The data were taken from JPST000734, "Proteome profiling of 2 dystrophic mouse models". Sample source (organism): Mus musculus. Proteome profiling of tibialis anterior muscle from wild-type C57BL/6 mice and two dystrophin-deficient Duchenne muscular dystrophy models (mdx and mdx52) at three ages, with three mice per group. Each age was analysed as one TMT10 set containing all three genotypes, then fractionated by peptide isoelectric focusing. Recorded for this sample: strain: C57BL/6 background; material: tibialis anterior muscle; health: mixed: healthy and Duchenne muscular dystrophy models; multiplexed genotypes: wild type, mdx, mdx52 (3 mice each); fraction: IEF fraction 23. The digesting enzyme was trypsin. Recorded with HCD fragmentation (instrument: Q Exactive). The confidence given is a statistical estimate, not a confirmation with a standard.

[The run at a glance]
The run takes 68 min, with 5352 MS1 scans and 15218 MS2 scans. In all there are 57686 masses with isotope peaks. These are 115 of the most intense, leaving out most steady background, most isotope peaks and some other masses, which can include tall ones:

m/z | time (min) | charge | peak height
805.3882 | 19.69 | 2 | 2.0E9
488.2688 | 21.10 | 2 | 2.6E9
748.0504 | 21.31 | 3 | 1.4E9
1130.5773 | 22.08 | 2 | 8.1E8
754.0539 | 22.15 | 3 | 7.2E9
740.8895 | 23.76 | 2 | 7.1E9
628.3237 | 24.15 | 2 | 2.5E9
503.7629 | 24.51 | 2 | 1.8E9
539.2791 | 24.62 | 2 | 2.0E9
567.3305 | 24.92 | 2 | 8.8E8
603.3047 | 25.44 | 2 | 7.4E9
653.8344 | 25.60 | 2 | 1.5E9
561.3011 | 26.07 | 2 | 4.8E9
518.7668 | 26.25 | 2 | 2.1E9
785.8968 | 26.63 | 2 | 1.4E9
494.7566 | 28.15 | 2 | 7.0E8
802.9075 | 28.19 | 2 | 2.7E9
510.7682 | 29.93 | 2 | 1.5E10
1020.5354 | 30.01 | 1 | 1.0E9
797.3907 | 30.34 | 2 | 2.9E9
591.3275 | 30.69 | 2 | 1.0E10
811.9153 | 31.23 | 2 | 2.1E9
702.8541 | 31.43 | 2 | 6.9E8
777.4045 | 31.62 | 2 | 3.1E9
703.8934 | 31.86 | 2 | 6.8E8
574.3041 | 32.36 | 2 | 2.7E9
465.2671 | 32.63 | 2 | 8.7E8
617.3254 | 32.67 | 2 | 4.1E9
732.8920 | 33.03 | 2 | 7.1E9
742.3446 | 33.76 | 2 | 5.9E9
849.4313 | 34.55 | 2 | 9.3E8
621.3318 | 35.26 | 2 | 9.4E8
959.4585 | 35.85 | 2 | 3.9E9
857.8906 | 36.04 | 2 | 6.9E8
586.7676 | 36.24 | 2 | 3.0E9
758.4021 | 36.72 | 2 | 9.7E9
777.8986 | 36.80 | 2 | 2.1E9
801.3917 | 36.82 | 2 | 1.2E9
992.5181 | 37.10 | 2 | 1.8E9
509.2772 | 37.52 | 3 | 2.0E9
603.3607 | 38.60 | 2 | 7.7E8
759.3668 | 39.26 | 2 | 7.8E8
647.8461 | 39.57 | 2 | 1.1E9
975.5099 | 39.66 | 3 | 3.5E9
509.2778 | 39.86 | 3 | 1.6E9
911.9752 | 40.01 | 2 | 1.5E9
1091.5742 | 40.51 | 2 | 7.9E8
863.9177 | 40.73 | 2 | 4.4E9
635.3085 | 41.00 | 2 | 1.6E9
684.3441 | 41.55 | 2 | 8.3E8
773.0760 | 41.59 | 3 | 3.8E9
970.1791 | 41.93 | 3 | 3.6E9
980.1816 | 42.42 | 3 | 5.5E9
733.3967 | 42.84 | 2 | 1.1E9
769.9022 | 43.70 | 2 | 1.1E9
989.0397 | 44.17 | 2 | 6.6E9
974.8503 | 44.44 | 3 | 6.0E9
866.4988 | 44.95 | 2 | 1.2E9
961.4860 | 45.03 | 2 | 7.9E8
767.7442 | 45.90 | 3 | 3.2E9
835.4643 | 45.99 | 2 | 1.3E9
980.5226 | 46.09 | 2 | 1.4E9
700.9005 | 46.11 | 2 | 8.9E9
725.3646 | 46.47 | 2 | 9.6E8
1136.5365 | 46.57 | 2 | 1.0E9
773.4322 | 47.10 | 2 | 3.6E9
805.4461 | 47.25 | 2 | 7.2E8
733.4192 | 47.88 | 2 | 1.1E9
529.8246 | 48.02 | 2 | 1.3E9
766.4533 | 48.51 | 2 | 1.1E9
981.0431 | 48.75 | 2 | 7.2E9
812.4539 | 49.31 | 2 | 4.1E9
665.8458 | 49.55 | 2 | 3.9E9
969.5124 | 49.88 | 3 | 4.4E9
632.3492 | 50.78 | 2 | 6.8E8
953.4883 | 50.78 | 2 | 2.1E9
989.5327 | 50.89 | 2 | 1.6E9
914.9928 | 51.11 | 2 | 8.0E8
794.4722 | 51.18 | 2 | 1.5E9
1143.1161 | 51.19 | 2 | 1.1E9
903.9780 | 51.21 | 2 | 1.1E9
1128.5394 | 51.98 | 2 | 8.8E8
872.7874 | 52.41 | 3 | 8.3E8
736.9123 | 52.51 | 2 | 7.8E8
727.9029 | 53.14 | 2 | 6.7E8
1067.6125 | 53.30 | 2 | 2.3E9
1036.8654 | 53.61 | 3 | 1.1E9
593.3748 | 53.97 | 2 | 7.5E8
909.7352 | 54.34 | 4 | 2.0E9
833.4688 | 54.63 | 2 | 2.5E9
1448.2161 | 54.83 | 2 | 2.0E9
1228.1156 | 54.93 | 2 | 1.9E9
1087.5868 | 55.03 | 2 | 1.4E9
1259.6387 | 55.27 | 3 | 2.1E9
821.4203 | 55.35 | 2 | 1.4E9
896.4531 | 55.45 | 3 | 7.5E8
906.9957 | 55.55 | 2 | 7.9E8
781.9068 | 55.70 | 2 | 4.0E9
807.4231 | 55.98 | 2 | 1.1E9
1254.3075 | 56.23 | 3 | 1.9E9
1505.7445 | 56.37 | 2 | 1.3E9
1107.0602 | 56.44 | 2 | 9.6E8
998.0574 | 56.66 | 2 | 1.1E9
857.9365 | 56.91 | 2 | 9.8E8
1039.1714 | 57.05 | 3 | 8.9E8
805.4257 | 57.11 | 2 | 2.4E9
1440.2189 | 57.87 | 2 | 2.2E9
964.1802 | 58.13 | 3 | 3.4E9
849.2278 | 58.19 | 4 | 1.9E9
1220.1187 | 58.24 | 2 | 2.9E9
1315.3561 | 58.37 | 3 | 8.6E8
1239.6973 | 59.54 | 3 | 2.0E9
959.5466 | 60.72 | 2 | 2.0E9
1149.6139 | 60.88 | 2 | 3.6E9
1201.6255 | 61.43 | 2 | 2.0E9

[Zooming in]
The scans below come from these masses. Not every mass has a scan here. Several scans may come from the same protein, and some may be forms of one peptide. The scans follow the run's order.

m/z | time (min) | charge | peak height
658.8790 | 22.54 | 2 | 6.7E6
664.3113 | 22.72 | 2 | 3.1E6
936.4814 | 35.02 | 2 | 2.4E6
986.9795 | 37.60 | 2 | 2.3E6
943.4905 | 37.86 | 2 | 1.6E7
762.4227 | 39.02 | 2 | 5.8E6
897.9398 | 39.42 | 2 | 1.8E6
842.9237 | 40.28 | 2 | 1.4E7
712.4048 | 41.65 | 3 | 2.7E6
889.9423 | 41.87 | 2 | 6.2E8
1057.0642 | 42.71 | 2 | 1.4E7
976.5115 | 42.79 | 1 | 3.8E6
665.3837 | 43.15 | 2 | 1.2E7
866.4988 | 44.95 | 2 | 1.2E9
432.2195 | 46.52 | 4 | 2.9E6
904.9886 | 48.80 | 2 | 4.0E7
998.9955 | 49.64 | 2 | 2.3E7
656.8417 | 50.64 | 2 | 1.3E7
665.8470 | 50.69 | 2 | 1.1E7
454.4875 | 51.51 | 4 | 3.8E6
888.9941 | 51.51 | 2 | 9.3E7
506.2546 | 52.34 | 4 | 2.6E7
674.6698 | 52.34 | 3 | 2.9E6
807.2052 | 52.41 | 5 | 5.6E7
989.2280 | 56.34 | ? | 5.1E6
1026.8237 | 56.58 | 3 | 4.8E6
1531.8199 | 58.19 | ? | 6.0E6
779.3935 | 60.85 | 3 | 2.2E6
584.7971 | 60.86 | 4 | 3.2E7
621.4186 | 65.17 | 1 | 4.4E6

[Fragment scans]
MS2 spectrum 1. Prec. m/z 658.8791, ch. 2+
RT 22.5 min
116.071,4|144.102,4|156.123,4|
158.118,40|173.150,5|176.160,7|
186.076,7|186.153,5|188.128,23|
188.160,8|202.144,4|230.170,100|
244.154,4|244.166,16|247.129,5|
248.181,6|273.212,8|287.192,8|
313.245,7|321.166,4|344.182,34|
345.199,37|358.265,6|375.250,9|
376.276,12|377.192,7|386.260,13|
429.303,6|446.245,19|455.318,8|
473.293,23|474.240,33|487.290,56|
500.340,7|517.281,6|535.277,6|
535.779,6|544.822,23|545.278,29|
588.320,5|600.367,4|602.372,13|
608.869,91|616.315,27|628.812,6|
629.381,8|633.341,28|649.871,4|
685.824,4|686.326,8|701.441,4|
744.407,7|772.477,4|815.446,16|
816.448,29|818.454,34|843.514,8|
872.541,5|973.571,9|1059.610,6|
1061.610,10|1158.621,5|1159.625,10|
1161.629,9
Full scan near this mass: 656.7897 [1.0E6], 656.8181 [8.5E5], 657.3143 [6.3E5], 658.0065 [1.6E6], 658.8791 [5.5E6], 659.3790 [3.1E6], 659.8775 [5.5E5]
Identified fragments:
- intact tag, 230.170
- b1, 345.199
- b2, 474.240
- b3, 545.278
- b4, 616.315
- a2, 446.245
- y1, 376.276
- y2-H2O, 455.318
- y5, 843.514
- y1-H2O, 358.265
- a3, 517.281
- a4, 588.320
- y3, 701.441
- y4, 772.477
- parent-H2O²⁺, 649.871
Proposed sequence: (tmt)-DEAAK(succ)PK(tmt) (85%)
Protein: Titin (Ttn, A2ASS6)

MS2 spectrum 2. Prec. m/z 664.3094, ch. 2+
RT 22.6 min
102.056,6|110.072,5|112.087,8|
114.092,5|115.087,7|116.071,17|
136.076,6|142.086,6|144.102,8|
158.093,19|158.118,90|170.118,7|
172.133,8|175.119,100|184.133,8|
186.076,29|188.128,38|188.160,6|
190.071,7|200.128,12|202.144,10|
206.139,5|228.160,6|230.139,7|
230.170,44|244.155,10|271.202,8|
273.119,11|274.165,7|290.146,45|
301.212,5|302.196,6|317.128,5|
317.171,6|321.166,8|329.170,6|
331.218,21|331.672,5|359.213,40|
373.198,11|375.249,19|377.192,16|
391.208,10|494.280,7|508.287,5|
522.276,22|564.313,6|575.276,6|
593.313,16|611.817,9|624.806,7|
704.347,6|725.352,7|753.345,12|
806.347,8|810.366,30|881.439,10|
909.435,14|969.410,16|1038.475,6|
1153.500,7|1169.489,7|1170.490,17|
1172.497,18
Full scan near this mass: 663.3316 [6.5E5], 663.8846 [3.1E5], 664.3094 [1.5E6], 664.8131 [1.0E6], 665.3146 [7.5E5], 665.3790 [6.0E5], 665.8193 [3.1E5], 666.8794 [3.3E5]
Identified fragments:
- y1, 175.119
- y2, 290.146
- intact tag, 230.170
- b1, 359.213
- b5, 810.366
- b2, 522.276
- a1, 331.218
- y1-NH3, 158.093
- b3, 593.313
- y8, 969.410
- b6, 909.435
- b4, 753.345
- y2-NH3, 273.119
- a6, 881.439
- imm(R-NH3), 112.087
- y7, 806.347
- a4, 725.352
- b8, 1153.500
- a2, 494.280
- imm(Y), 136.076
- imm(E), 102.056
- b7, 1038.475
- y5, 575.276
- internal-C(cam)GV, 317.128
Proposed sequence: (tmt)-EYAC(cam)GVEDR (99%)
Protein: Titin (Ttn, A2ASS6)

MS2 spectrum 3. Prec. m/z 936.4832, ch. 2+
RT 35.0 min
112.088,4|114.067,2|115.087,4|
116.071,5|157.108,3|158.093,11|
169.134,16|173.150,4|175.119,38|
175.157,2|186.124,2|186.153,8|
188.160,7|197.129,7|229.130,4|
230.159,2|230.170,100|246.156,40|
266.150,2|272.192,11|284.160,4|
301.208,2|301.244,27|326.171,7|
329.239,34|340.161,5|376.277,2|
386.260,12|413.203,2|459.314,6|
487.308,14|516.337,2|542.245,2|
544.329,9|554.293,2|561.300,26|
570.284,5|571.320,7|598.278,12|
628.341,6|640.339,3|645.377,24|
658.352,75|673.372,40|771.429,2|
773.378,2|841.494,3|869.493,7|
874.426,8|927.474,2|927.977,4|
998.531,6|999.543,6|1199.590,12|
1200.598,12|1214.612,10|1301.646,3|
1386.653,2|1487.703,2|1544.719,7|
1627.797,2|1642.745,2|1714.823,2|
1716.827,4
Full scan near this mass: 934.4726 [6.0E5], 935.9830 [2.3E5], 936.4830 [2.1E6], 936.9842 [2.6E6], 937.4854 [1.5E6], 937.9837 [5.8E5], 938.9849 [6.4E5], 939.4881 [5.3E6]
Identified fragments:
- intact tag, 230.170
- y6, 658.352
- y2, 246.156
- b5, 673.372
- y1, 175.119
- b1, 329.239
- a1, 301.244
- a5, 645.377
- internal-PV-CO, 169.134
- b3, 487.308
- y11 13C, 1200.598
- y11, 1199.590
- b2, 386.260
- y1-NH3, 158.093
- b10, 1214.612
- b4, 544.329
- y8, 874.426
- internal-PV, 197.129
- internal-EPV, 326.171
- b7, 869.493
- y5, 571.320
- b8 13C, 999.543
- a3, 459.314
- b8, 998.531
- internal-SPV, 284.160
- imm(R-NH3), 112.088
- parent-H2O²⁺ 13C, 927.977
- y2-NH3, 229.130
- y1-H2O, 157.108
- a7, 841.494
- y6-H2O, 640.339
- b11, 1301.646
- internal-SPVE, 413.203
- a4, 516.337
- y7, 773.378
- y5-NH3, 554.293
- parent-H2O²⁺, 927.474
- internal-PVETD, 542.245
- internal-SPV-H2O, 266.150
Proposed sequence: (tmt)-VGTGEPVETDSPVEAR (99%)
Protein: Titin (Ttn, A2ASS6)

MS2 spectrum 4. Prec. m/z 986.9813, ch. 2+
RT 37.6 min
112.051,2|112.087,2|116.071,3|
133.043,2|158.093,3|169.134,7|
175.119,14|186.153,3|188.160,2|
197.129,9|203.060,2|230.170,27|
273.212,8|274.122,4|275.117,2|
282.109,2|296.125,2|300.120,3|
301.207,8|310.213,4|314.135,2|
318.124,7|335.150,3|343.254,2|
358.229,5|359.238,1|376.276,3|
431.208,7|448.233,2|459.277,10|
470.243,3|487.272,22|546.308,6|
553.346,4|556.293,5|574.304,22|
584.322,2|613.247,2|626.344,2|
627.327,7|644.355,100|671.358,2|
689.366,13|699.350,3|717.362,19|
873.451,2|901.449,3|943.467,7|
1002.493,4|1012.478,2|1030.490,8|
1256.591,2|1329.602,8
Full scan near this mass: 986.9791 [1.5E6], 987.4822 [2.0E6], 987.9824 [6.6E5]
Identified fragments:
- y5, 644.355
- intact tag, 230.170
- b3, 487.272
- b4, 574.304
- b5, 717.362
- y1, 175.119
- a5, 689.366
- a3, 459.277
- internal-PV, 197.129
- b8, 1030.490
- b11, 1329.602
- b1, 301.207
- a1, 273.212
- y8, 943.467
- internal-PV-CO, 169.134
- y2-NH3, 318.124
- y5-NH3, 627.327
- y3-NH3, 431.208
- a4, 546.308
- b2, 358.229
- b4-H2O, 556.293
- internal-LC(cam), 274.122
- internal-PVL, 310.213
- a8, 1002.493
- y2, 335.150
- b7, 901.449
- internal-PSD, 300.120
- b5-H2O, 699.350
- y1-NH3, 158.093
- internal-PVLC(cam), 470.243
- internal-PSEPSD, 613.247
- y11, 1256.591
- internal-PSD-H2O, 282.109
- internal-PSE-H2O, 296.125
- b8-H2O, 1012.478
- y3, 448.233
- internal-PSE, 314.135
- a7, 873.451
- imm(R-NH3), 112.087
- imm(C(cam)), 133.043
Proposed sequence: (tmt)-AGESE(me)PSEPSDPVLC(cam)R (90%)
Protein: Titin (Ttn, A2ASS6)

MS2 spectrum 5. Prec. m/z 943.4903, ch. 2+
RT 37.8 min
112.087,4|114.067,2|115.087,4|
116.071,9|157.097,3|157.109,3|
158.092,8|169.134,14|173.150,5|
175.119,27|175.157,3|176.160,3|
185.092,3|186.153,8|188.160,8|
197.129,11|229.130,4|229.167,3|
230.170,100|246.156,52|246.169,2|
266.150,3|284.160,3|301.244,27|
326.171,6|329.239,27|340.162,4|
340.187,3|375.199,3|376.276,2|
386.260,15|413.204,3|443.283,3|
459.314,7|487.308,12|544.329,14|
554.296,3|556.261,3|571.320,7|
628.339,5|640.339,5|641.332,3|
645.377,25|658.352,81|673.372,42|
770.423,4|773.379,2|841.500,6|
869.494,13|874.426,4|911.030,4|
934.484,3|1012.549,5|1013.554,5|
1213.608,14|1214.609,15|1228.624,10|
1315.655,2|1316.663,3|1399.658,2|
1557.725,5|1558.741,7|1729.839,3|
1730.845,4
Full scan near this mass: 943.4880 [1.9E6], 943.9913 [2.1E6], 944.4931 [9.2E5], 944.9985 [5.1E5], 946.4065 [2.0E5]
Compared with scan 3, this peptide measures about 14.01 Da heavier. The peaks in common include scan 3's b5, b7, y1, y2, y5, y6, y7 and y8. Moved by the same mass: that scan's b8 to 1012.549, b10 to 1228.624, b11 to 1315.655, y11 to 1213.608.
Identified fragments:
- intact tag, 230.170
- y6, 658.352
- y2, 246.156
- b5, 673.372
- y1, 175.119
- b1, 329.239
- a1, 301.244
- a5, 645.377
- y11 13C, 1214.609
- b2, 386.260
- b4, 544.329
- y11, 1213.608
- internal-PV-CO, 169.134
- b7, 869.494
- b3, 487.308
- internal-PV, 197.129
- b10, 1228.624
- y1-NH3, 158.092
- a3, 459.314
- y15 13C, 1558.741
- y5, 571.320
- a7, 841.500
- internal-EPV, 326.171
- b8 13C, 1013.554
- y6-H2O, 640.339
- y15, 1557.725
- b8, 1012.549
- y2-NH3, 229.130
- b6, 770.423
- y8, 874.426
- imm(R-NH3), 112.087
- internal-PVE(me)TD, 556.261
- y3, 375.199
- y5-NH3, 554.296
- internal-SPV-H2O, 266.150
- internal-SPV, 284.160
- internal-PVE(me), 340.187
- internal-SP-CO, 157.097
- internal-SP, 185.092
- y1-H2O, 157.109
- internal-SPVE, 413.204
- parent-H2O²⁺, 934.484
- y13, 1399.658
- y7, 773.379
- b11, 1315.655
Proposed sequence: (tmt)-VGTGEPVE(me)TDSPVEAR (90%)
Protein: Titin (Ttn, A2ASS6)

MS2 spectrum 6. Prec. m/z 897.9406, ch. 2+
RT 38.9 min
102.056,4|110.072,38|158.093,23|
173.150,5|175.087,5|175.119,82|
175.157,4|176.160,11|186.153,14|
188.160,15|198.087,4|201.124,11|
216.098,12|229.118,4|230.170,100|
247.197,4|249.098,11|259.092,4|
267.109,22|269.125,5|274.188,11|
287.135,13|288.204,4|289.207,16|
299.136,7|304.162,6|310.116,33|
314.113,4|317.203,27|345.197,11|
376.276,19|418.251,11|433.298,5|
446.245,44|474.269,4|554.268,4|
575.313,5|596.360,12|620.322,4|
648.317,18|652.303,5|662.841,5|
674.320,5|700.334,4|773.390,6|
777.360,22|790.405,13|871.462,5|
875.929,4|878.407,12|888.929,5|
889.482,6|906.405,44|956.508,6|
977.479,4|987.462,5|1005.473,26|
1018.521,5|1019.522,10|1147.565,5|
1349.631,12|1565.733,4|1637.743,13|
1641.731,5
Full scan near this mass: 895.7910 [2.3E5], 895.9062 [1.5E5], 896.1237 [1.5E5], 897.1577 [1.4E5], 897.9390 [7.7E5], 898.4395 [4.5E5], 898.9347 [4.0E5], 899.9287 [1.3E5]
Identified fragments:
- intact tag, 230.170
- y1, 175.119
- b5, 906.405
- b2, 446.245
- b1, 317.203
- b6, 1005.473
- y1-NH3, 158.093
- b4, 777.360
- b3, 648.317
- a1, 289.207
- y7, 790.405
- y2-NH3, 287.135
- a5, 878.407
- internal-TN, 216.098
- y11, 1349.631
- a2, 418.251
- internal-VT, 201.124
- y8, 889.482
- y7-NH3, 773.390
- y2, 304.162
- y9, 1018.521
- b6-H2O, 987.462
- y5, 575.313
- y10, 1147.565
- parent-H2O²⁺, 888.929
- y8-H2O, 871.462
- y4, 474.269
- imm(E), 102.056
- a6, 977.479
- a3, 620.322
- internal-EE, 259.092
- internal-EV, 229.118
- internal-TN-H2O, 198.087
Proposed sequence: (tmt)-SEW(ox)EEVTNTAVER (90%)
Protein: Titin (Ttn, A2ASS6)

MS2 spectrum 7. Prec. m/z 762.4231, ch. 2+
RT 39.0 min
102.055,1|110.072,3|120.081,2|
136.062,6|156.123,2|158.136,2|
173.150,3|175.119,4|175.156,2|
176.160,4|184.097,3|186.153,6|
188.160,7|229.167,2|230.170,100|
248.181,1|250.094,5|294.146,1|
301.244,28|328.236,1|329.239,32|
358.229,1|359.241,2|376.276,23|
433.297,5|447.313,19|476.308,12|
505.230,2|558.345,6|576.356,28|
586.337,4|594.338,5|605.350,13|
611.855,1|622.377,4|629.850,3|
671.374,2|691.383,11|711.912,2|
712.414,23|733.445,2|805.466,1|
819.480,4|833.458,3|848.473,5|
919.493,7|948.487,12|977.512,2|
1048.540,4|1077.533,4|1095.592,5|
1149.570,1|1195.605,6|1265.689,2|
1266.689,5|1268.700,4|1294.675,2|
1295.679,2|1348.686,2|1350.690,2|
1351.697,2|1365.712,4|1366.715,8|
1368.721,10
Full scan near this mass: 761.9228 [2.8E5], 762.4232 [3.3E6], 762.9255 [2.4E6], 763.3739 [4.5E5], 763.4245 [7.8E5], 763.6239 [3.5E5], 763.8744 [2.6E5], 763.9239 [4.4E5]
Identified fragments:
- intact tag, 230.170
- b1, 329.239
- y3, 576.356
- a1, 301.244
- y1, 376.276
- y2, 447.313
- b3, 605.350
- b5, 948.487
- b2, 476.308
- y4, 691.383
- y5, 919.493
- y7, 1195.605
- y3-H2O, 558.345
- b6, 1077.533
- y6, 1048.540
- b4, 833.458
- imm(F), 120.081
- internal-FEK(succ), 505.230
- imm(E), 102.055
- a4, 805.466
Proposed sequence: (tmt)-VFEK(succ)DEAK(tmt) (90%)
Protein: Titin (Ttn, A2ASS6)

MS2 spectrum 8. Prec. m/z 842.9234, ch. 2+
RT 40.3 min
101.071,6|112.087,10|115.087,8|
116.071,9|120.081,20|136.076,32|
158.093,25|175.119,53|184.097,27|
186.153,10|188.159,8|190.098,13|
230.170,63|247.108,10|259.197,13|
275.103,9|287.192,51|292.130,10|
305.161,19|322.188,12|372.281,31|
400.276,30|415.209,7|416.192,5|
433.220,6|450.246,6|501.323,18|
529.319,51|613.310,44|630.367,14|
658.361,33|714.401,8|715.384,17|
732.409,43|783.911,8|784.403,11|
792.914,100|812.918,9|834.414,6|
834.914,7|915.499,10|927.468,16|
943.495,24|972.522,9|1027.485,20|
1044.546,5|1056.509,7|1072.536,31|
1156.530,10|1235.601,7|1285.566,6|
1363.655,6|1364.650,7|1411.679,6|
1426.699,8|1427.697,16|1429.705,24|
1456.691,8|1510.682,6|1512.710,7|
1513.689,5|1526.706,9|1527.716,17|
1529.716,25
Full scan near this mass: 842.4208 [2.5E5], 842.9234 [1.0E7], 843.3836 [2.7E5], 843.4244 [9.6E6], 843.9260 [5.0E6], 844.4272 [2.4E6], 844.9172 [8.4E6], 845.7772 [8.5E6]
Identified fragments:
- intact tag, 230.170
- y1, 175.119
- b1, 287.192
- b3, 529.319
- y4, 613.310
- b4, 658.361
- imm(Y), 136.076
- b7, 1072.536
- a2, 372.281
- b2, 400.276
- y1-NH3, 158.093
- b6, 943.495
- y7, 1027.485
- imm(F), 120.081
- y2-NH3, 305.161
- a3, 501.323
- b5, 715.384
- a4, 630.367
- a1, 259.197
- y2, 322.188
- internal-YQ, 292.130
- a6, 915.499
- imm(R-NH3), 112.087
- y8, 1156.530
- parent-NH3²⁺ 13C, 834.914
- b9 13C, 1364.650
- b8, 1235.601
- y9, 1285.566
- y3-NH3, 433.220
- y3, 450.246
- b9, 1363.655
- imm(Q), 101.071
- parent-NH3²⁺, 834.414
- a7, 1044.546
Proposed sequence: (tmt)-GLEEGK(succ)EYQFR (90%)
Protein: Titin (Ttn, A2ASS6)

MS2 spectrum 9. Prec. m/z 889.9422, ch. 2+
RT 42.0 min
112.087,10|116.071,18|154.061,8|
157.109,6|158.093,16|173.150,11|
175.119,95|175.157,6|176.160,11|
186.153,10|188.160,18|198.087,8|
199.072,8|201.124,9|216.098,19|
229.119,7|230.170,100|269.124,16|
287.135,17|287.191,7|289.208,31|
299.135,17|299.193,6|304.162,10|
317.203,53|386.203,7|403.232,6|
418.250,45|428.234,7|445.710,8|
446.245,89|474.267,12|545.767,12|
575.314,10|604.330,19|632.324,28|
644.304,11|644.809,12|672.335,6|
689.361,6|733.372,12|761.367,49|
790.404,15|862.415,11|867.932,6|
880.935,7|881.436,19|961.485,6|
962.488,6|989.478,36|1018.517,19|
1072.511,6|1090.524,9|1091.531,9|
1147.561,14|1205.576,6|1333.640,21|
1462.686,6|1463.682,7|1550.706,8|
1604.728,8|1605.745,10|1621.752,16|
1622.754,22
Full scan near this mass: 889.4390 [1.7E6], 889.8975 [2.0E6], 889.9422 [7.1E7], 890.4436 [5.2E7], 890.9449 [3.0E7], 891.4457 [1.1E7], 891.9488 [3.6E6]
Relative to scan 6, the neutral mass is about 16.00 Da lighter. The peaks in common include that scan's b2, y1, y2, y4, y5, y7, y9 and y10. Moved by the same mass: scan 6's b3 to 632.324, b4 to 761.367, b6 to 989.478, y11 to 1333.640.
Identified fragments:
- intact tag, 230.170
- y1, 175.119
- b2, 446.245
- b1, 317.203
- b4, 761.367
- a2, 418.250
- b6, 989.478
- a1, 289.208
- b3, 632.324
- y11, 1333.640
- internal-TN, 216.098
- parent-NH3²⁺, 881.436
- y9, 1018.517
- a3, 604.330
- y2-NH3, 287.135
- y1-NH3, 158.093
- y7, 790.404
- y10, 1147.561
- a4, 733.372
- y4, 474.267
- imm(R-NH3), 112.087
- y2, 304.162
- y5, 575.314
- internal-VT, 201.124
- b7 13C, 1091.531
- b7, 1090.524
- internal-TN-H2O, 198.087
- y12 13C, 1463.682
- b2-H2O, 428.234
- y3-NH3, 386.203
- parent-H2O²⁺, 880.935
- internal-EV, 229.119
- y1-H2O, 157.109
- b7-H2O, 1072.511
- y12, 1462.686
- a6 13C, 962.488
- y6-NH3, 672.335
- y6, 689.361
- a6, 961.485
- y3, 403.232
Proposed sequence: (tmt)-SEWEEVTNTAVER (99%)
Protein: Titin (Ttn, A2ASS6)

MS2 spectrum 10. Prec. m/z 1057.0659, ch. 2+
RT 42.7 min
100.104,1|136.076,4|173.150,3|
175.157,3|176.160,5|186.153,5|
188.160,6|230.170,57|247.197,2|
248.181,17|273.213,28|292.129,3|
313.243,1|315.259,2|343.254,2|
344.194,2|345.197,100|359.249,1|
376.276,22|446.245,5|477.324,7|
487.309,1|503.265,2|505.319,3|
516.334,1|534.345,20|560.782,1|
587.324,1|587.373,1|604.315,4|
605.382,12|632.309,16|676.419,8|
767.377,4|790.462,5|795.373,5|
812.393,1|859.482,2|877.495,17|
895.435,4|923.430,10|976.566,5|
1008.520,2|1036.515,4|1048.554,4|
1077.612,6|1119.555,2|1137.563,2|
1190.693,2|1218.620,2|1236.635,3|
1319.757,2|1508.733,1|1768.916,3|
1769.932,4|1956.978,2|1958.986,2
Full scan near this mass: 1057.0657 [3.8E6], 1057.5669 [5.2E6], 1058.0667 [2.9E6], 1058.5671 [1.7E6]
Identified fragments:
- b1, 345.197
- intact tag, 230.170
- y1, 376.276
- y3, 534.345
- y7, 877.495
- b4, 632.309
- y4, 605.382
- b6, 923.430
- y5, 676.419
- y2, 477.324
- y9, 1077.612
- b5, 795.373
- y6, 790.462
- y8, 976.566
- b2, 446.245
- a5, 767.377
- a4, 604.315
- y15 13C, 1769.932
- a6, 895.435
- b7, 1036.515
- parent-NH3²⁺, 1048.554
- imm(Y), 136.076
- y15, 1768.916
- internal-YQ, 292.129
- b9, 1236.635
- b3, 503.265
- b8-H2O, 1119.555
- b8, 1137.563
- y7-H2O, 859.482
- y10, 1190.693
- b9-H2O, 1218.620
- a7, 1008.520
- b12, 1508.733
- y3-H2O, 516.334
- y4-H2O, 587.373
- y1-NH3, 359.249
Proposed sequence: (tmt)-DTGEYQLTVSNAAGTK(tmt) (99%)
Protein: Titin (Ttn, A2ASS6)

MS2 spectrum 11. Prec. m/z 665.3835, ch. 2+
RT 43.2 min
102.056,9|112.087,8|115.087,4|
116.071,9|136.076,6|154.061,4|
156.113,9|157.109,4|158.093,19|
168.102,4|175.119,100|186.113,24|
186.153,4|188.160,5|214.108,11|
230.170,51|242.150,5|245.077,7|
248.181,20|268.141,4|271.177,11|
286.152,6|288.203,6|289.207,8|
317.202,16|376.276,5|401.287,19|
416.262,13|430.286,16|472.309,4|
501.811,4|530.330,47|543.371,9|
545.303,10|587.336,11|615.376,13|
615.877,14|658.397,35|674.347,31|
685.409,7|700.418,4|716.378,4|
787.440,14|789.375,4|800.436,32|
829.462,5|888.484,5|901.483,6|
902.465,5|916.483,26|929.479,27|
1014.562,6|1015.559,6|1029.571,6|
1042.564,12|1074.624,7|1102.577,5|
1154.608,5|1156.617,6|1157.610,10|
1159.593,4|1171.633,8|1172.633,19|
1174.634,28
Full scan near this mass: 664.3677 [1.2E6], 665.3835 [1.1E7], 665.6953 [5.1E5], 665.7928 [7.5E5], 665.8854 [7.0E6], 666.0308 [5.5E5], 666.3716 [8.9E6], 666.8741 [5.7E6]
Identified fragments:
- y1, 175.119
- intact tag, 230.170
- y4, 530.330
- b4, 800.436
- b5, 929.479
- y3, 401.287
- y1-NH3, 158.093
- b6, 1042.564
- y2-NH3, 271.177
- imm(E), 102.056
- imm(R-NH3), 112.087
- b3, 685.409
- a6 13C, 1015.559
- a5, 901.483
- y2, 288.203
- a6, 1014.562
- y1-H2O, 157.109
Proposed sequence: (tmt)-INK(succ)DELIR (90%)
Protein: Titin (Ttn, A2ASS6)

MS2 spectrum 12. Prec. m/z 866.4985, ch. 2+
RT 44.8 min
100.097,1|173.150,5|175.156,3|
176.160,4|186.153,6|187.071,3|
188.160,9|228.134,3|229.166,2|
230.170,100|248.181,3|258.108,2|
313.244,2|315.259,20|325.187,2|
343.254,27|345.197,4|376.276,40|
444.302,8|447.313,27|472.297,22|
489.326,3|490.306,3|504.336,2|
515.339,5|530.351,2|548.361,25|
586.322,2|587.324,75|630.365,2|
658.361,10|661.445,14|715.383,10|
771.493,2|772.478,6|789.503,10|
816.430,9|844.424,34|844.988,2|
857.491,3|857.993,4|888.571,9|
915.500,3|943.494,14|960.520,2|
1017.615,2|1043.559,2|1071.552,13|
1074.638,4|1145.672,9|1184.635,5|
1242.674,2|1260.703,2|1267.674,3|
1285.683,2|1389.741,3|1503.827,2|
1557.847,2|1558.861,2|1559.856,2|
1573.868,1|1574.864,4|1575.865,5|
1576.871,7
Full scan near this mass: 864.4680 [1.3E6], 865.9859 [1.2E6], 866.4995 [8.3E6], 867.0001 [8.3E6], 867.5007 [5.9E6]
Identified fragments:
- intact tag, 230.170
- b3, 587.324
- y1, 376.276
- b6, 844.424
- y2, 447.313
- b1, 343.254
- y3, 548.361
- b2, 472.297
- a1, 315.259
- b7, 943.494
- y4, 661.445
- b8, 1071.552
- b4, 658.361
- b5, 715.383
- y5, 789.503
- y9, 1145.672
- a6, 816.430
- y6, 888.571
- a2, 444.302
- y5-NH3, 772.478
- b9, 1184.635
- parent-H2O²⁺ 13C, 857.993
- y8, 1074.638
- internal-VQ, 228.134
- a7, 915.500
- y11, 1389.741
- b10-H2O, 1267.674
- internal-DA, 187.071
- parent-H2O²⁺, 857.491
- y10, 1260.703
- y5-H2O, 771.493
- b10, 1285.683
- a8, 1043.559
- y3-H2O, 530.351
- internal-AGE, 258.108
- y7, 1017.615
- a4, 630.365
Proposed sequence: (tmt)-LEDAGEVQLTAK(tmt) (99%)
Protein: Titin (Ttn, A2ASS6)

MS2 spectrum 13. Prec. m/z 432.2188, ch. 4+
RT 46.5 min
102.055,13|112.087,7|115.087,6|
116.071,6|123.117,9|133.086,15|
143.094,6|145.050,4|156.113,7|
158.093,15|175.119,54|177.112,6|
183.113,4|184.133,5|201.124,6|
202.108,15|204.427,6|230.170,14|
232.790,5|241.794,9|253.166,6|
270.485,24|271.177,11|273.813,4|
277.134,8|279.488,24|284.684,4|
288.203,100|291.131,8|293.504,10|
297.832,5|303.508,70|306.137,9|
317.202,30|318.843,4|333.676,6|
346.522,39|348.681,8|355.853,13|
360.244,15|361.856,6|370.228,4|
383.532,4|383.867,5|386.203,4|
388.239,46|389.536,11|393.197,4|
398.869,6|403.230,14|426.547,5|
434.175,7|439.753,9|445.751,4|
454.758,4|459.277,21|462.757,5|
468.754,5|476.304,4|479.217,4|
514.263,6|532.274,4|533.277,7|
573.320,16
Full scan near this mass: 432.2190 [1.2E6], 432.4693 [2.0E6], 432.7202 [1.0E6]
Identified fragments:
- y2, 288.203
- y1, 175.119
- b2, 388.239
- b1, 317.202
- b3, 459.277
- b4, 573.320
- y1-NH3, 158.093
- a2, 360.244
- y3, 403.230
- intact tag, 230.170
- imm(E), 102.055
- y2-NH3, 271.177
- imm(R-NH3), 112.087
- y4-H2O, 514.263
- b2-H2O, 370.228
- y4, 532.274
- y3-NH3, 386.203
Proposed sequence: (tmt)-SAANLIVEEEDLR plus a calcium ion in place of two protons (+37.947 Da), site not determined (90%)
Protein: Titin (Ttn, A2ASS6)

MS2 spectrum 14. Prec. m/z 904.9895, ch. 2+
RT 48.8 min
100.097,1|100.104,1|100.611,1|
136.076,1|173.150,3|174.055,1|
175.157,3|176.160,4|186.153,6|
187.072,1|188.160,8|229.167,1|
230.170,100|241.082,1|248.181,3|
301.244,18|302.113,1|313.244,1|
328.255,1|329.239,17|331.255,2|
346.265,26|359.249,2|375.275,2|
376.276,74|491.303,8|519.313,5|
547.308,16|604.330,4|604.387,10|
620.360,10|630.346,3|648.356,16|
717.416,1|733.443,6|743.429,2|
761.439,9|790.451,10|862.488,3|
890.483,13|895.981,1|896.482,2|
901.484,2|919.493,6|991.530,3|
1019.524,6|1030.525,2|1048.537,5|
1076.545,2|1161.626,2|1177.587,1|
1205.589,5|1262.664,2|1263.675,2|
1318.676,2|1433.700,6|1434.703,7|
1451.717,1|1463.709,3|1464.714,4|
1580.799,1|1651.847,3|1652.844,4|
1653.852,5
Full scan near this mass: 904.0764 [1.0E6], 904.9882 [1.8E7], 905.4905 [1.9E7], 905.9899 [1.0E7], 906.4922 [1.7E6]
Identified fragments:
- intact tag, 230.170
- y1, 376.276
- a1, 301.244
- b1, 329.239
- b2, 547.308
- b3, 648.356
- b5, 890.483
- y5, 790.451
- a3, 620.360
- y3, 604.387
- b4, 761.439
- y2, 491.303
- b10 13C, 1434.703
- a4, 733.443
- b6, 1019.524
- b10, 1433.700
- y6, 919.493
- b8, 1205.589
- a2, 519.313
- y7, 1048.537
- y10-NH3 13C, 1464.714
- y10-NH3, 1463.709
- b3-H2O, 630.346
- a5, 862.488
- a6, 991.530
- b7, 1076.545
- y6-H2O, 901.484
- y1-NH3, 359.249
- parent-NH3²⁺, 896.482
- y7-H2O, 1030.525
- b9, 1318.676
- b4-H2O, 743.429
- y8, 1161.626
- y9 13C, 1263.675
- y9, 1262.664
- parent-H2O²⁺, 895.981
- a8, 1177.587
- internal-EG, 187.072
Proposed sequence: (tmt)-VW(diox)TIEEGELDK(tmt) (90%)
Protein: Titin (Ttn, A2ASS6)

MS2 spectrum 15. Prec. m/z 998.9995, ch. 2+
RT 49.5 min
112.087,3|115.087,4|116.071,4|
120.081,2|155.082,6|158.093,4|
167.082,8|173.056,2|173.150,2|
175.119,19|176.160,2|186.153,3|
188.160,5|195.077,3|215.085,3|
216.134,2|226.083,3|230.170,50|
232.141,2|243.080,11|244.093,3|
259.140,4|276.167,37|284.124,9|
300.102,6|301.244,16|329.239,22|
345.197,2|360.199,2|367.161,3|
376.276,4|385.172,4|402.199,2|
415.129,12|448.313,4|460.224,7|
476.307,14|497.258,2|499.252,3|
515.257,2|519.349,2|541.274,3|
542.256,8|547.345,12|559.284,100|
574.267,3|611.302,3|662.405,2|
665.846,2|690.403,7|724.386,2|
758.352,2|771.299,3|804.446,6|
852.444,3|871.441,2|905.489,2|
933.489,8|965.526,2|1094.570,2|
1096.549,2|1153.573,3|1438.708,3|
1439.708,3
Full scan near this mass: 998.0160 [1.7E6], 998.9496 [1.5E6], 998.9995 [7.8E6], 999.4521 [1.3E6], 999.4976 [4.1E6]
Identified fragments:
- y5, 559.284
- intact tag, 230.170
- y2, 276.167
- b1, 329.239
- y1, 175.119
- a1, 301.244
- b2, 476.307
- b3, 547.345
- internal-PGE, 284.124
- y5-NH3, 542.256
- b6, 933.489
- b4, 690.403
- internal-PG, 155.082
- b5, 804.446
- y1-NH3, 158.093
- internal-PGET, 385.172
- a2, 448.313
- y2-NH3, 259.140
- y5-H2O, 541.274
- internal-NE, 244.093
- b11 13C, 1439.708
- b11, 1438.708
- imm(R-NH3), 112.087
- b8, 1153.573
- internal-NE-H2O, 226.083
- a3, 519.349
- imm(F), 120.081
- b7, 1096.549
- internal-GD, 173.056
- a4, 662.405
- a6, 905.489
Proposed sequence: (tmt)-VFAE(me)NEYGIGDPGETR (90%)
Protein: Titin (Ttn, A2ASS6)

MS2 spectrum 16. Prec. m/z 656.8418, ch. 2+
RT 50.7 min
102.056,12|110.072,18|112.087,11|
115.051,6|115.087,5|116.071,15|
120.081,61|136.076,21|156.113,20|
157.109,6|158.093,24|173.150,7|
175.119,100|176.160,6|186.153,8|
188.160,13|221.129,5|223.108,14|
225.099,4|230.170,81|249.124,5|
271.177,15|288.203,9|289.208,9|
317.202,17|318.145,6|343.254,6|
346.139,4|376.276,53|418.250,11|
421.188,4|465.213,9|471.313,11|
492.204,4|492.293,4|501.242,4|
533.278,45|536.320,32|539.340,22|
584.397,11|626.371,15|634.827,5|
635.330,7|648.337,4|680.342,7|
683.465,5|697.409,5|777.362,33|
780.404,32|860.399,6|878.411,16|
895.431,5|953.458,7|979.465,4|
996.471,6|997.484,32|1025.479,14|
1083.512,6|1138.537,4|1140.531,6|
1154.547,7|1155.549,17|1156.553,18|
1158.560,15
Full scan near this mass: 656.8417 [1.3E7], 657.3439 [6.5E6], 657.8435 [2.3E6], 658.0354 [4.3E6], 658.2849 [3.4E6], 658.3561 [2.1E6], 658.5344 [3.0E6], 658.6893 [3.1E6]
Identified fragments:
- y1, 175.119
- intact tag, 230.170
- imm(F), 120.081
- b3, 533.278
- b5, 777.362
- a7, 997.484
- y4, 536.320
- y6, 780.404
- y1-NH3, 158.093
- b1, 317.202
- b6, 878.411
- y2-NH3, 271.177
- b7, 1025.479
- imm(R-NH3), 112.087
- b2, 418.250
- a1, 289.208
- y2, 288.203
- b4, 680.342
- y8, 996.471
- y1-H2O, 157.109
- b6-H2O, 860.399
- internal-TF, 249.124
- internal-TF-CO, 221.129
- y7, 895.431
- internal-FD(-h2o)T, 346.139
Proposed sequence: (tmt)-STDFD(-h2o)TFLR (90%)
Protein: Titin (Ttn, A2ASS6)

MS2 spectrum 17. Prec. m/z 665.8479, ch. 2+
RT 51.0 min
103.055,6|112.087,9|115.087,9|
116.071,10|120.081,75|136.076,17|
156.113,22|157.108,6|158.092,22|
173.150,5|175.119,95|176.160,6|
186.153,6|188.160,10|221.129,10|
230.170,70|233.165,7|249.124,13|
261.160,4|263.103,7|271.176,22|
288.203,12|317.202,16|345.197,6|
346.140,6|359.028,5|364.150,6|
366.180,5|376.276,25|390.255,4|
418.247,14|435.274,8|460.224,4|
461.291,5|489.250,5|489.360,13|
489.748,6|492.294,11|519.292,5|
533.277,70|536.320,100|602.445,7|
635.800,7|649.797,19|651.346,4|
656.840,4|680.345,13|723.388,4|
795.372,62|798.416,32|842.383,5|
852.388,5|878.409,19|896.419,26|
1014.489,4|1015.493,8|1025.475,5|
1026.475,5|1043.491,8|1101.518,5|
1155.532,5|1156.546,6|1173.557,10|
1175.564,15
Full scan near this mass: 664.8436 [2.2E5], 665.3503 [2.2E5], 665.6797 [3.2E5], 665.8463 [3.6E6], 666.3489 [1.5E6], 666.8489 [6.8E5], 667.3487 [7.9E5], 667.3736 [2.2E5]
Compared with scan 16, the neutral mass is about 18.01 Da heavier. Shared peaks include scan 16's b1, b2, b3, b4, y1, y2 and y4. Shifted by that mass: scan 16's b5 to 795.372, b6 to 896.419, b7 to 1043.491, y6 to 798.416, y8 to 1014.489.
Identified fragments:
- y4, 536.320
- y1, 175.119
- imm(F), 120.081
- b3, 533.277
- intact tag, 230.170
- b5, 795.372
- y6, 798.416
- b6, 896.419
- y2-NH3, 271.176
- y1-NH3, 158.092
- b6-H2O, 878.409
- b1, 317.202
- b2, 418.247
- internal-TF, 249.124
- b4, 680.345
- y2, 288.203
- internal-TF-CO, 221.129
- imm(R-NH3), 112.087
- a7, 1015.493
- y3, 435.274
- b7, 1043.491
- internal-FL-CO, 233.165
- internal-DF, 263.103
- internal-TDF-H2O, 346.140
- internal-TDF, 364.150
- y1-H2O, 157.108
- y4-NH3, 519.292
- b7-H2O 13C, 1026.475
- b7-H2O, 1025.475
- y5, 651.346
- parent-H2O²⁺, 656.840
- internal-FL, 261.160
- y8, 1014.489
- a2, 390.255
Proposed sequence: (tmt)-STDFDTFLR (99%)
Protein: Titin (Ttn, A2ASS6)

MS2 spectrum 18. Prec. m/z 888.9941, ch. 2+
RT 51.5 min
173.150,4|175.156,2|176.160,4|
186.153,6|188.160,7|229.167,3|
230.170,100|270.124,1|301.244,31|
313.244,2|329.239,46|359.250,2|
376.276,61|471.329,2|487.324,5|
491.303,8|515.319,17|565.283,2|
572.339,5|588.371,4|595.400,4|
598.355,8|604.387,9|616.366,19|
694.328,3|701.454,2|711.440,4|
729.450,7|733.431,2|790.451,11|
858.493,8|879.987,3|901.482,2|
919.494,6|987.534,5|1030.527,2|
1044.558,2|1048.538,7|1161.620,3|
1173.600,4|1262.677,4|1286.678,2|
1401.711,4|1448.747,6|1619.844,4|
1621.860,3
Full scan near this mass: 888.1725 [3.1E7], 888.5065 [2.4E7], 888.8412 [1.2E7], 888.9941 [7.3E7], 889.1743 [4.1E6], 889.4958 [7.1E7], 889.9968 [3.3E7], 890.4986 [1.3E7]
Against scan 14, this peptide measures about 31.99 Da lighter. Recurring here: that scan's y1, y2, y3, y5, y6, y7, y8 and y9. Shifted by that mass: scan 14's b2 to 515.319, b3 to 616.366, b4 to 729.450, b5 to 858.493, b6 to 987.534.
Identified fragments:
- intact tag, 230.170
- y1, 376.276
- b1, 329.239
- a1, 301.244
- b3, 616.366
- b2, 515.319
- y5, 790.451
- y3, 604.387
- b3-H2O, 598.355
- b5, 858.493
- y2, 491.303
- y7, 1048.538
- b4, 729.450
- y10, 1448.747
- y6, 919.494
- a2, 487.324
- b6, 987.534
- b10, 1401.711
- y9, 1262.677
- b4-H2O, 711.440
- b8, 1173.600
- a3, 588.371
- y8, 1161.620
- parent-H2O²⁺, 879.987
- y4, 733.431
- y6-H2O, 901.482
- y1-NH3, 359.250
- b7, 1044.558
- y7-H2O, 1030.527
- a4, 701.454
- b9, 1286.678
Proposed sequence: (tmt)-VWTIEEGELDK(tmt) (99%)
Protein: Titin (Ttn, A2ASS6)

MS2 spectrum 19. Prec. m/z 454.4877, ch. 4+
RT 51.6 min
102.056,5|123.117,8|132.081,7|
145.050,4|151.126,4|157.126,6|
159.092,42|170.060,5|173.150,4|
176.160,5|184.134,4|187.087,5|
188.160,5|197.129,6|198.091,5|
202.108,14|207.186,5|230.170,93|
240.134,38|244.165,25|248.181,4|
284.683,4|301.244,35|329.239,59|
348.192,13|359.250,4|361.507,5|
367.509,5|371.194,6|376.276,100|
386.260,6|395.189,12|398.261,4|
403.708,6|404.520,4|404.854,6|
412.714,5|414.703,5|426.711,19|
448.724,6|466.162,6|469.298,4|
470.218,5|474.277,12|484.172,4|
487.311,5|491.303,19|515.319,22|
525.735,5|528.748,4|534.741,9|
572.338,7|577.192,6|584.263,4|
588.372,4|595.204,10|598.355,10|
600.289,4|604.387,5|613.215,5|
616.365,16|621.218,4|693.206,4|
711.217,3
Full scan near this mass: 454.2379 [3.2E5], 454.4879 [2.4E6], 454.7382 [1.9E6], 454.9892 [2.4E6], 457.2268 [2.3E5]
Relative to scan 18, the neutral mass is about 37.95 Da heavier. Recurring here: scan 18's b1, b2, b3, y1, y2 and y3.
Identified fragments:
- y1, 376.276
- intact tag, 230.170
- b1, 329.239
- imm(W), 159.092
- a1, 301.244
- b2, 515.319
- y2, 491.303
- b3, 616.365
- y2-NH3, 474.277
- b3-H2O, 598.355
- y7-H2O²⁺, 534.741
- y5²⁺, 414.703
- imm(E), 102.056
- y3, 604.387
- y6-H2O²⁺, 470.218
- y8²⁺, 600.289
- y1-NH3, 359.250
- a3, 588.372
Proposed sequence: (tmt)-VWTIEEGELDK(tmt) plus a calcium ion in place of two protons (+37.947 Da), site not determined (90%)
Protein: Titin (Ttn, A2ASS6)

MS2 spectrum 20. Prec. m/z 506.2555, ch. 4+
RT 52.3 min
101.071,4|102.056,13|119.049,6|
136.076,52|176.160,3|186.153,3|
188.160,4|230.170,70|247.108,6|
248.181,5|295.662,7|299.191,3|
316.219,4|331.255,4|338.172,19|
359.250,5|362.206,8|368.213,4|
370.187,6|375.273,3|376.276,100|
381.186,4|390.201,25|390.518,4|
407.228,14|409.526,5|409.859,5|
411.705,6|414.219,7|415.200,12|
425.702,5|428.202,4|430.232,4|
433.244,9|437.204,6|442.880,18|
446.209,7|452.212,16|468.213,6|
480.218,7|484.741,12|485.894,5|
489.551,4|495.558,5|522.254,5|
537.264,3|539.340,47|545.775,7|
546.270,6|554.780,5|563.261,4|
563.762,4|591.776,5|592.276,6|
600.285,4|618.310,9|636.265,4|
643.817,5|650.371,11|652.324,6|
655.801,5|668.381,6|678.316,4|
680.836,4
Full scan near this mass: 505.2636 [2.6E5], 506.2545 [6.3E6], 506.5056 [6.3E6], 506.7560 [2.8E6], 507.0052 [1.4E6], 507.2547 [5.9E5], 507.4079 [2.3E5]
Identified fragments:
- y1, 376.276
- intact tag, 230.170
- imm(Y), 136.076
- y2, 539.340
- b1, 390.201
- imm(E), 102.056
- y3-H2O, 650.371
- b3, 618.310
- a1, 362.206
- y3, 668.381
- y9²⁺, 652.324
- y1-NH3, 359.250
- y9-NH3²⁺, 643.817
- imm(Q), 101.071
Proposed sequence: (tmt)-C(cam)DITGLIEGQEYK(tmt) + a calcium ion in place of two protons (+37.947 Da) (site open) (90%)
Protein: Titin (Ttn, A2ASS6)

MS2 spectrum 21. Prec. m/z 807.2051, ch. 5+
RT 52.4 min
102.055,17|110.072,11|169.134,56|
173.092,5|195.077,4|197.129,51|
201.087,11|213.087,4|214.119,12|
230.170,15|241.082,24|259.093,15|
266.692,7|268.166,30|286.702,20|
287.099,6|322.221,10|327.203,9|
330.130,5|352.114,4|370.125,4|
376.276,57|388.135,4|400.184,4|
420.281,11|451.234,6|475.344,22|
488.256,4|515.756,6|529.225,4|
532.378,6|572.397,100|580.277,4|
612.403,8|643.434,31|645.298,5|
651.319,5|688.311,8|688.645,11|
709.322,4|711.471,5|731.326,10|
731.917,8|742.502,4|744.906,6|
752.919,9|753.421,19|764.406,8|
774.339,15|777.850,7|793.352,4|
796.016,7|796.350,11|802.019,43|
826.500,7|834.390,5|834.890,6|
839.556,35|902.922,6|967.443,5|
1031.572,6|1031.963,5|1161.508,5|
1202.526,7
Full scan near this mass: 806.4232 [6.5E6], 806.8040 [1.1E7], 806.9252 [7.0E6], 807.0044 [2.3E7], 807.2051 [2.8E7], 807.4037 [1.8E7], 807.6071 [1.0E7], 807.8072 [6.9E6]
Identified fragments:
- y3, 572.397
- y1, 376.276
- internal-VP-CO, 169.134
- internal-VP, 197.129
- y6, 839.556
- y4, 643.434
- internal-PVA, 268.166
- internal-EE-H2O, 241.082
- y2, 475.344
- y3²⁺, 286.702
- imm(E), 102.055
- internal-EE, 259.093
- intact tag, 230.170
- b16³⁺, 774.339
- internal-AE, 201.087
- y6²⁺, 420.281
- imm(H), 110.072
- b14³⁺ 13C, 688.645
- y4²⁺, 322.221
- b15³⁺, 731.326
- b4, 764.406
- b14³⁺, 688.311
- b17-H2O²⁺, 1202.526
- b10²⁺, 777.850
- b11²⁺ 13C, 834.890
- b12²⁺, 902.922
- b5²⁺, 451.234
- b6²⁺, 515.756
- b13³⁺, 645.298
- b13²⁺, 967.443
- internal-AE-CO, 173.092
- b11²⁺, 834.390
- internal-AEE, 330.130
- b14²⁺, 1031.963
- b3, 651.319
- internal-EEE, 388.135
- b7²⁺, 580.277
- internal-EEE-H2O, 370.125
- y5, 742.502
- b9²⁺, 709.322
- b2, 488.256
Proposed sequence: (tmt)-EEYIHEEEEHLHEEEETIAEEEVVPVAPVK(tmt) isolated at M+2 (99%)
Protein: Titin (Ttn, A2ASS6)

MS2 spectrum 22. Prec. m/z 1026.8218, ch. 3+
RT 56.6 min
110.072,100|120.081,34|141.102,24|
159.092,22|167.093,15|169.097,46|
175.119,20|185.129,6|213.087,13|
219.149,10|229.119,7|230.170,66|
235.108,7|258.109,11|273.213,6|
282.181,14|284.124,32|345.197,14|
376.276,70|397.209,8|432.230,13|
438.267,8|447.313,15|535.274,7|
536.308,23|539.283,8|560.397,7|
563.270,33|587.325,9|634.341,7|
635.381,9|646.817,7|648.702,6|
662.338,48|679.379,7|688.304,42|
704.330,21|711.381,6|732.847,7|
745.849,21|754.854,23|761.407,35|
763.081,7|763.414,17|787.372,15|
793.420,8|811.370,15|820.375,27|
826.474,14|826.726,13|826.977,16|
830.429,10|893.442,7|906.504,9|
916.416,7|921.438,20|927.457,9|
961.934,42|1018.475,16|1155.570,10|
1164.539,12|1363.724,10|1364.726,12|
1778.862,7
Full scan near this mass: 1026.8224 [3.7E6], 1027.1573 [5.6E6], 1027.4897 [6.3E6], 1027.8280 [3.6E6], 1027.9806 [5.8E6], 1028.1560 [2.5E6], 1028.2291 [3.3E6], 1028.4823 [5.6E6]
Identified fragments:
- imm(H), 110.072
- intact tag, 230.170
- b4, 662.338
- b5, 761.407
- b3, 563.270
- imm(W), 159.092
- b6, 921.438
- y1, 175.119
- b1, 345.197
- b2, 432.230
- b8, 1164.539
- y12 13C, 1364.726
- y12, 1363.724
- y7, 906.504
- y6, 793.420
- a4, 634.341
- y5, 679.379
- a6, 893.442
- a3, 535.274
Proposed sequence: (tmt)-DSMVVC(cam)WGHPDSDGGSE(me)IINYIVER (80%)
Protein: Titin (Ttn, A2ASS6), if the peptide is right

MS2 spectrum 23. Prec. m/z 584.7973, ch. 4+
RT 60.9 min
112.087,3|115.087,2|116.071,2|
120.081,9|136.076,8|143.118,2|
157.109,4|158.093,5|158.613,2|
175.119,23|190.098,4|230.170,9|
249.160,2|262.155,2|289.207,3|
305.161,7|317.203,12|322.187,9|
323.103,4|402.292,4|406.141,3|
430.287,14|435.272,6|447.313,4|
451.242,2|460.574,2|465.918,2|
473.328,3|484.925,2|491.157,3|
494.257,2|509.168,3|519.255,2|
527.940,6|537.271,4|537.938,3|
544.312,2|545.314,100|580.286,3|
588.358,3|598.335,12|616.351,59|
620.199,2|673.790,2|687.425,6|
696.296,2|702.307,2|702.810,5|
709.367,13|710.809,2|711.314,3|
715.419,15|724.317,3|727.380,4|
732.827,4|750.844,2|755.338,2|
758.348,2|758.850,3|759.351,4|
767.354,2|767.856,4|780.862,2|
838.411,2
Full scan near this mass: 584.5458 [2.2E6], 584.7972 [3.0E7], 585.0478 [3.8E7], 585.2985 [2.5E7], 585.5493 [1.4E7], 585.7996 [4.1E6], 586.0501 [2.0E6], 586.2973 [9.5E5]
Identified fragments:
- b3, 545.314
- b4, 616.351
- y1, 175.119
- b5, 715.419
- b2, 430.287
- y5-H2O, 709.367
- b1, 317.203
- y4, 598.335
- imm(F), 120.081
- intact tag, 230.170
- y2, 322.187
- imm(Y), 136.076
- y2-NH3, 305.161
- a5, 687.425
- y3, 435.272
- y1-NH3, 158.093
- y5, 727.380
- a2, 402.292
- y1-H2O, 157.109
- a4, 588.358
- imm(R-NH3), 112.087
- a1, 289.207
Proposed sequence: (tmt)-SLDAVITNLTQGEEYLFR + a calcium ion in place of two protons (+37.947 Da) (site open) (90%)
Protein: Titin (Ttn, A2ASS6)

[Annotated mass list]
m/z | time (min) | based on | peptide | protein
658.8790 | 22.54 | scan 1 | (tmt)-DEAAK(succ)PK(tmt) | Ttn
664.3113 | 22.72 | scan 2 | (tmt)-EYAC(cam)GVEDR | Ttn
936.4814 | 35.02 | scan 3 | (tmt)-VGTGEPVETDSPVEAR | Ttn
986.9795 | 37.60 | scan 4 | (tmt)-AGESE(me)PSEPSDPVLC(cam)R | Ttn
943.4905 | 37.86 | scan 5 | (tmt)-VGTGEPVE(me)TDSPVEAR | Ttn
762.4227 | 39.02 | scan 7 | (tmt)-VFEK(succ)DEAK(tmt) | Ttn
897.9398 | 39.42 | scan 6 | (tmt)-SEW(ox)EEVTNTAVER | Ttn
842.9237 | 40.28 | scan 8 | (tmt)-GLEEGK(succ)EYQFR | Ttn
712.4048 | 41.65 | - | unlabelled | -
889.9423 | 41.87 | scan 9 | (tmt)-SEWEEVTNTAVER | Ttn
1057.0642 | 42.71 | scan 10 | (tmt)-DTGEYQLTVSNAAGTK(tmt) | Ttn
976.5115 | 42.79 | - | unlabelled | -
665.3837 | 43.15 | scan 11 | (tmt)-INK(succ)DELIR | Ttn
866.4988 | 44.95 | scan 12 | (tmt)-LEDAGEVQLTAK(tmt) | Ttn
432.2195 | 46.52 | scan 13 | (tmt)-SAANLIVEEEDLR with a calcium ion in place of two protons (+37.947 Da) (unlocalised) | Ttn
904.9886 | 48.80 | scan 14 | (tmt)-VW(diox)TIEEGELDK(tmt) | Ttn
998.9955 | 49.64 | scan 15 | (tmt)-VFAE(me)NEYGIGDPGETR | Ttn
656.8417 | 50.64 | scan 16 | (tmt)-STDFD(-h2o)TFLR | Ttn
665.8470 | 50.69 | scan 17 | (tmt)-STDFDTFLR | Ttn
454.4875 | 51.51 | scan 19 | (tmt)-VWTIEEGELDK(tmt) and a calcium ion in place of two protons (+37.947 Da), position not fixed by the fragments | Ttn
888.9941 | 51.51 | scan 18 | (tmt)-VWTIEEGELDK(tmt) | Ttn
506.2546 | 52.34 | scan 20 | (tmt)-C(cam)DITGLIEGQEYK(tmt), carrying a calcium ion in place of two protons (+37.947 Da) at an undetermined site | Ttn
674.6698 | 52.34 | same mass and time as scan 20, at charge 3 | (tmt)-C(cam)DITGLIEGQEYK(tmt) plus a calcium ion in place of two protons (+37.947 Da), site not determined | Ttn
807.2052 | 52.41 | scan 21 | (tmt)-EEYIHEEEEHLHEEEETIAEEEVVPVAPVK(tmt) isolated at M+2 | Ttn
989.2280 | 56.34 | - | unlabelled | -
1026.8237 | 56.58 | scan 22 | (tmt)-DSMVVC(cam)WGHPDSDGGSE(me)IINYIVER (uncertain) | Ttn, if the peptide is right
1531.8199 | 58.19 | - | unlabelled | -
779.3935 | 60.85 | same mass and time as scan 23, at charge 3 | (tmt)-SLDAVITNLTQGEEYLFR + a calcium ion in place of two protons (+37.947 Da) (site open) | Ttn
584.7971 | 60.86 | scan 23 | (tmt)-SLDAVITNLTQGEEYLFR + a calcium ion in place of two protons (+37.947 Da) (site open) | Ttn
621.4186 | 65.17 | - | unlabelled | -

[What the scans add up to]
- Scans 1, 2, 3, 4, 5, 6, 7, 8, 9, 10, 11, 12, 13, 14, 15, 16, 17, 18, 19, 20, 21 and 23: 17 peptides of Titin (Ttn, A2ASS6). These scans cover residues 10824-10853, 12853-12859, 13640-13647, 14048-14059, 14512-14524, 14680-14688, 14959-14974, 15852-15867, 16432-16442, 16926-16936, 17043-17055, 17333-17345, 19366-19381, 19642-19649, 21533-21541, 21649-21664 and 24974-24991 of its 35213 residues. Scan 22 may belong here too.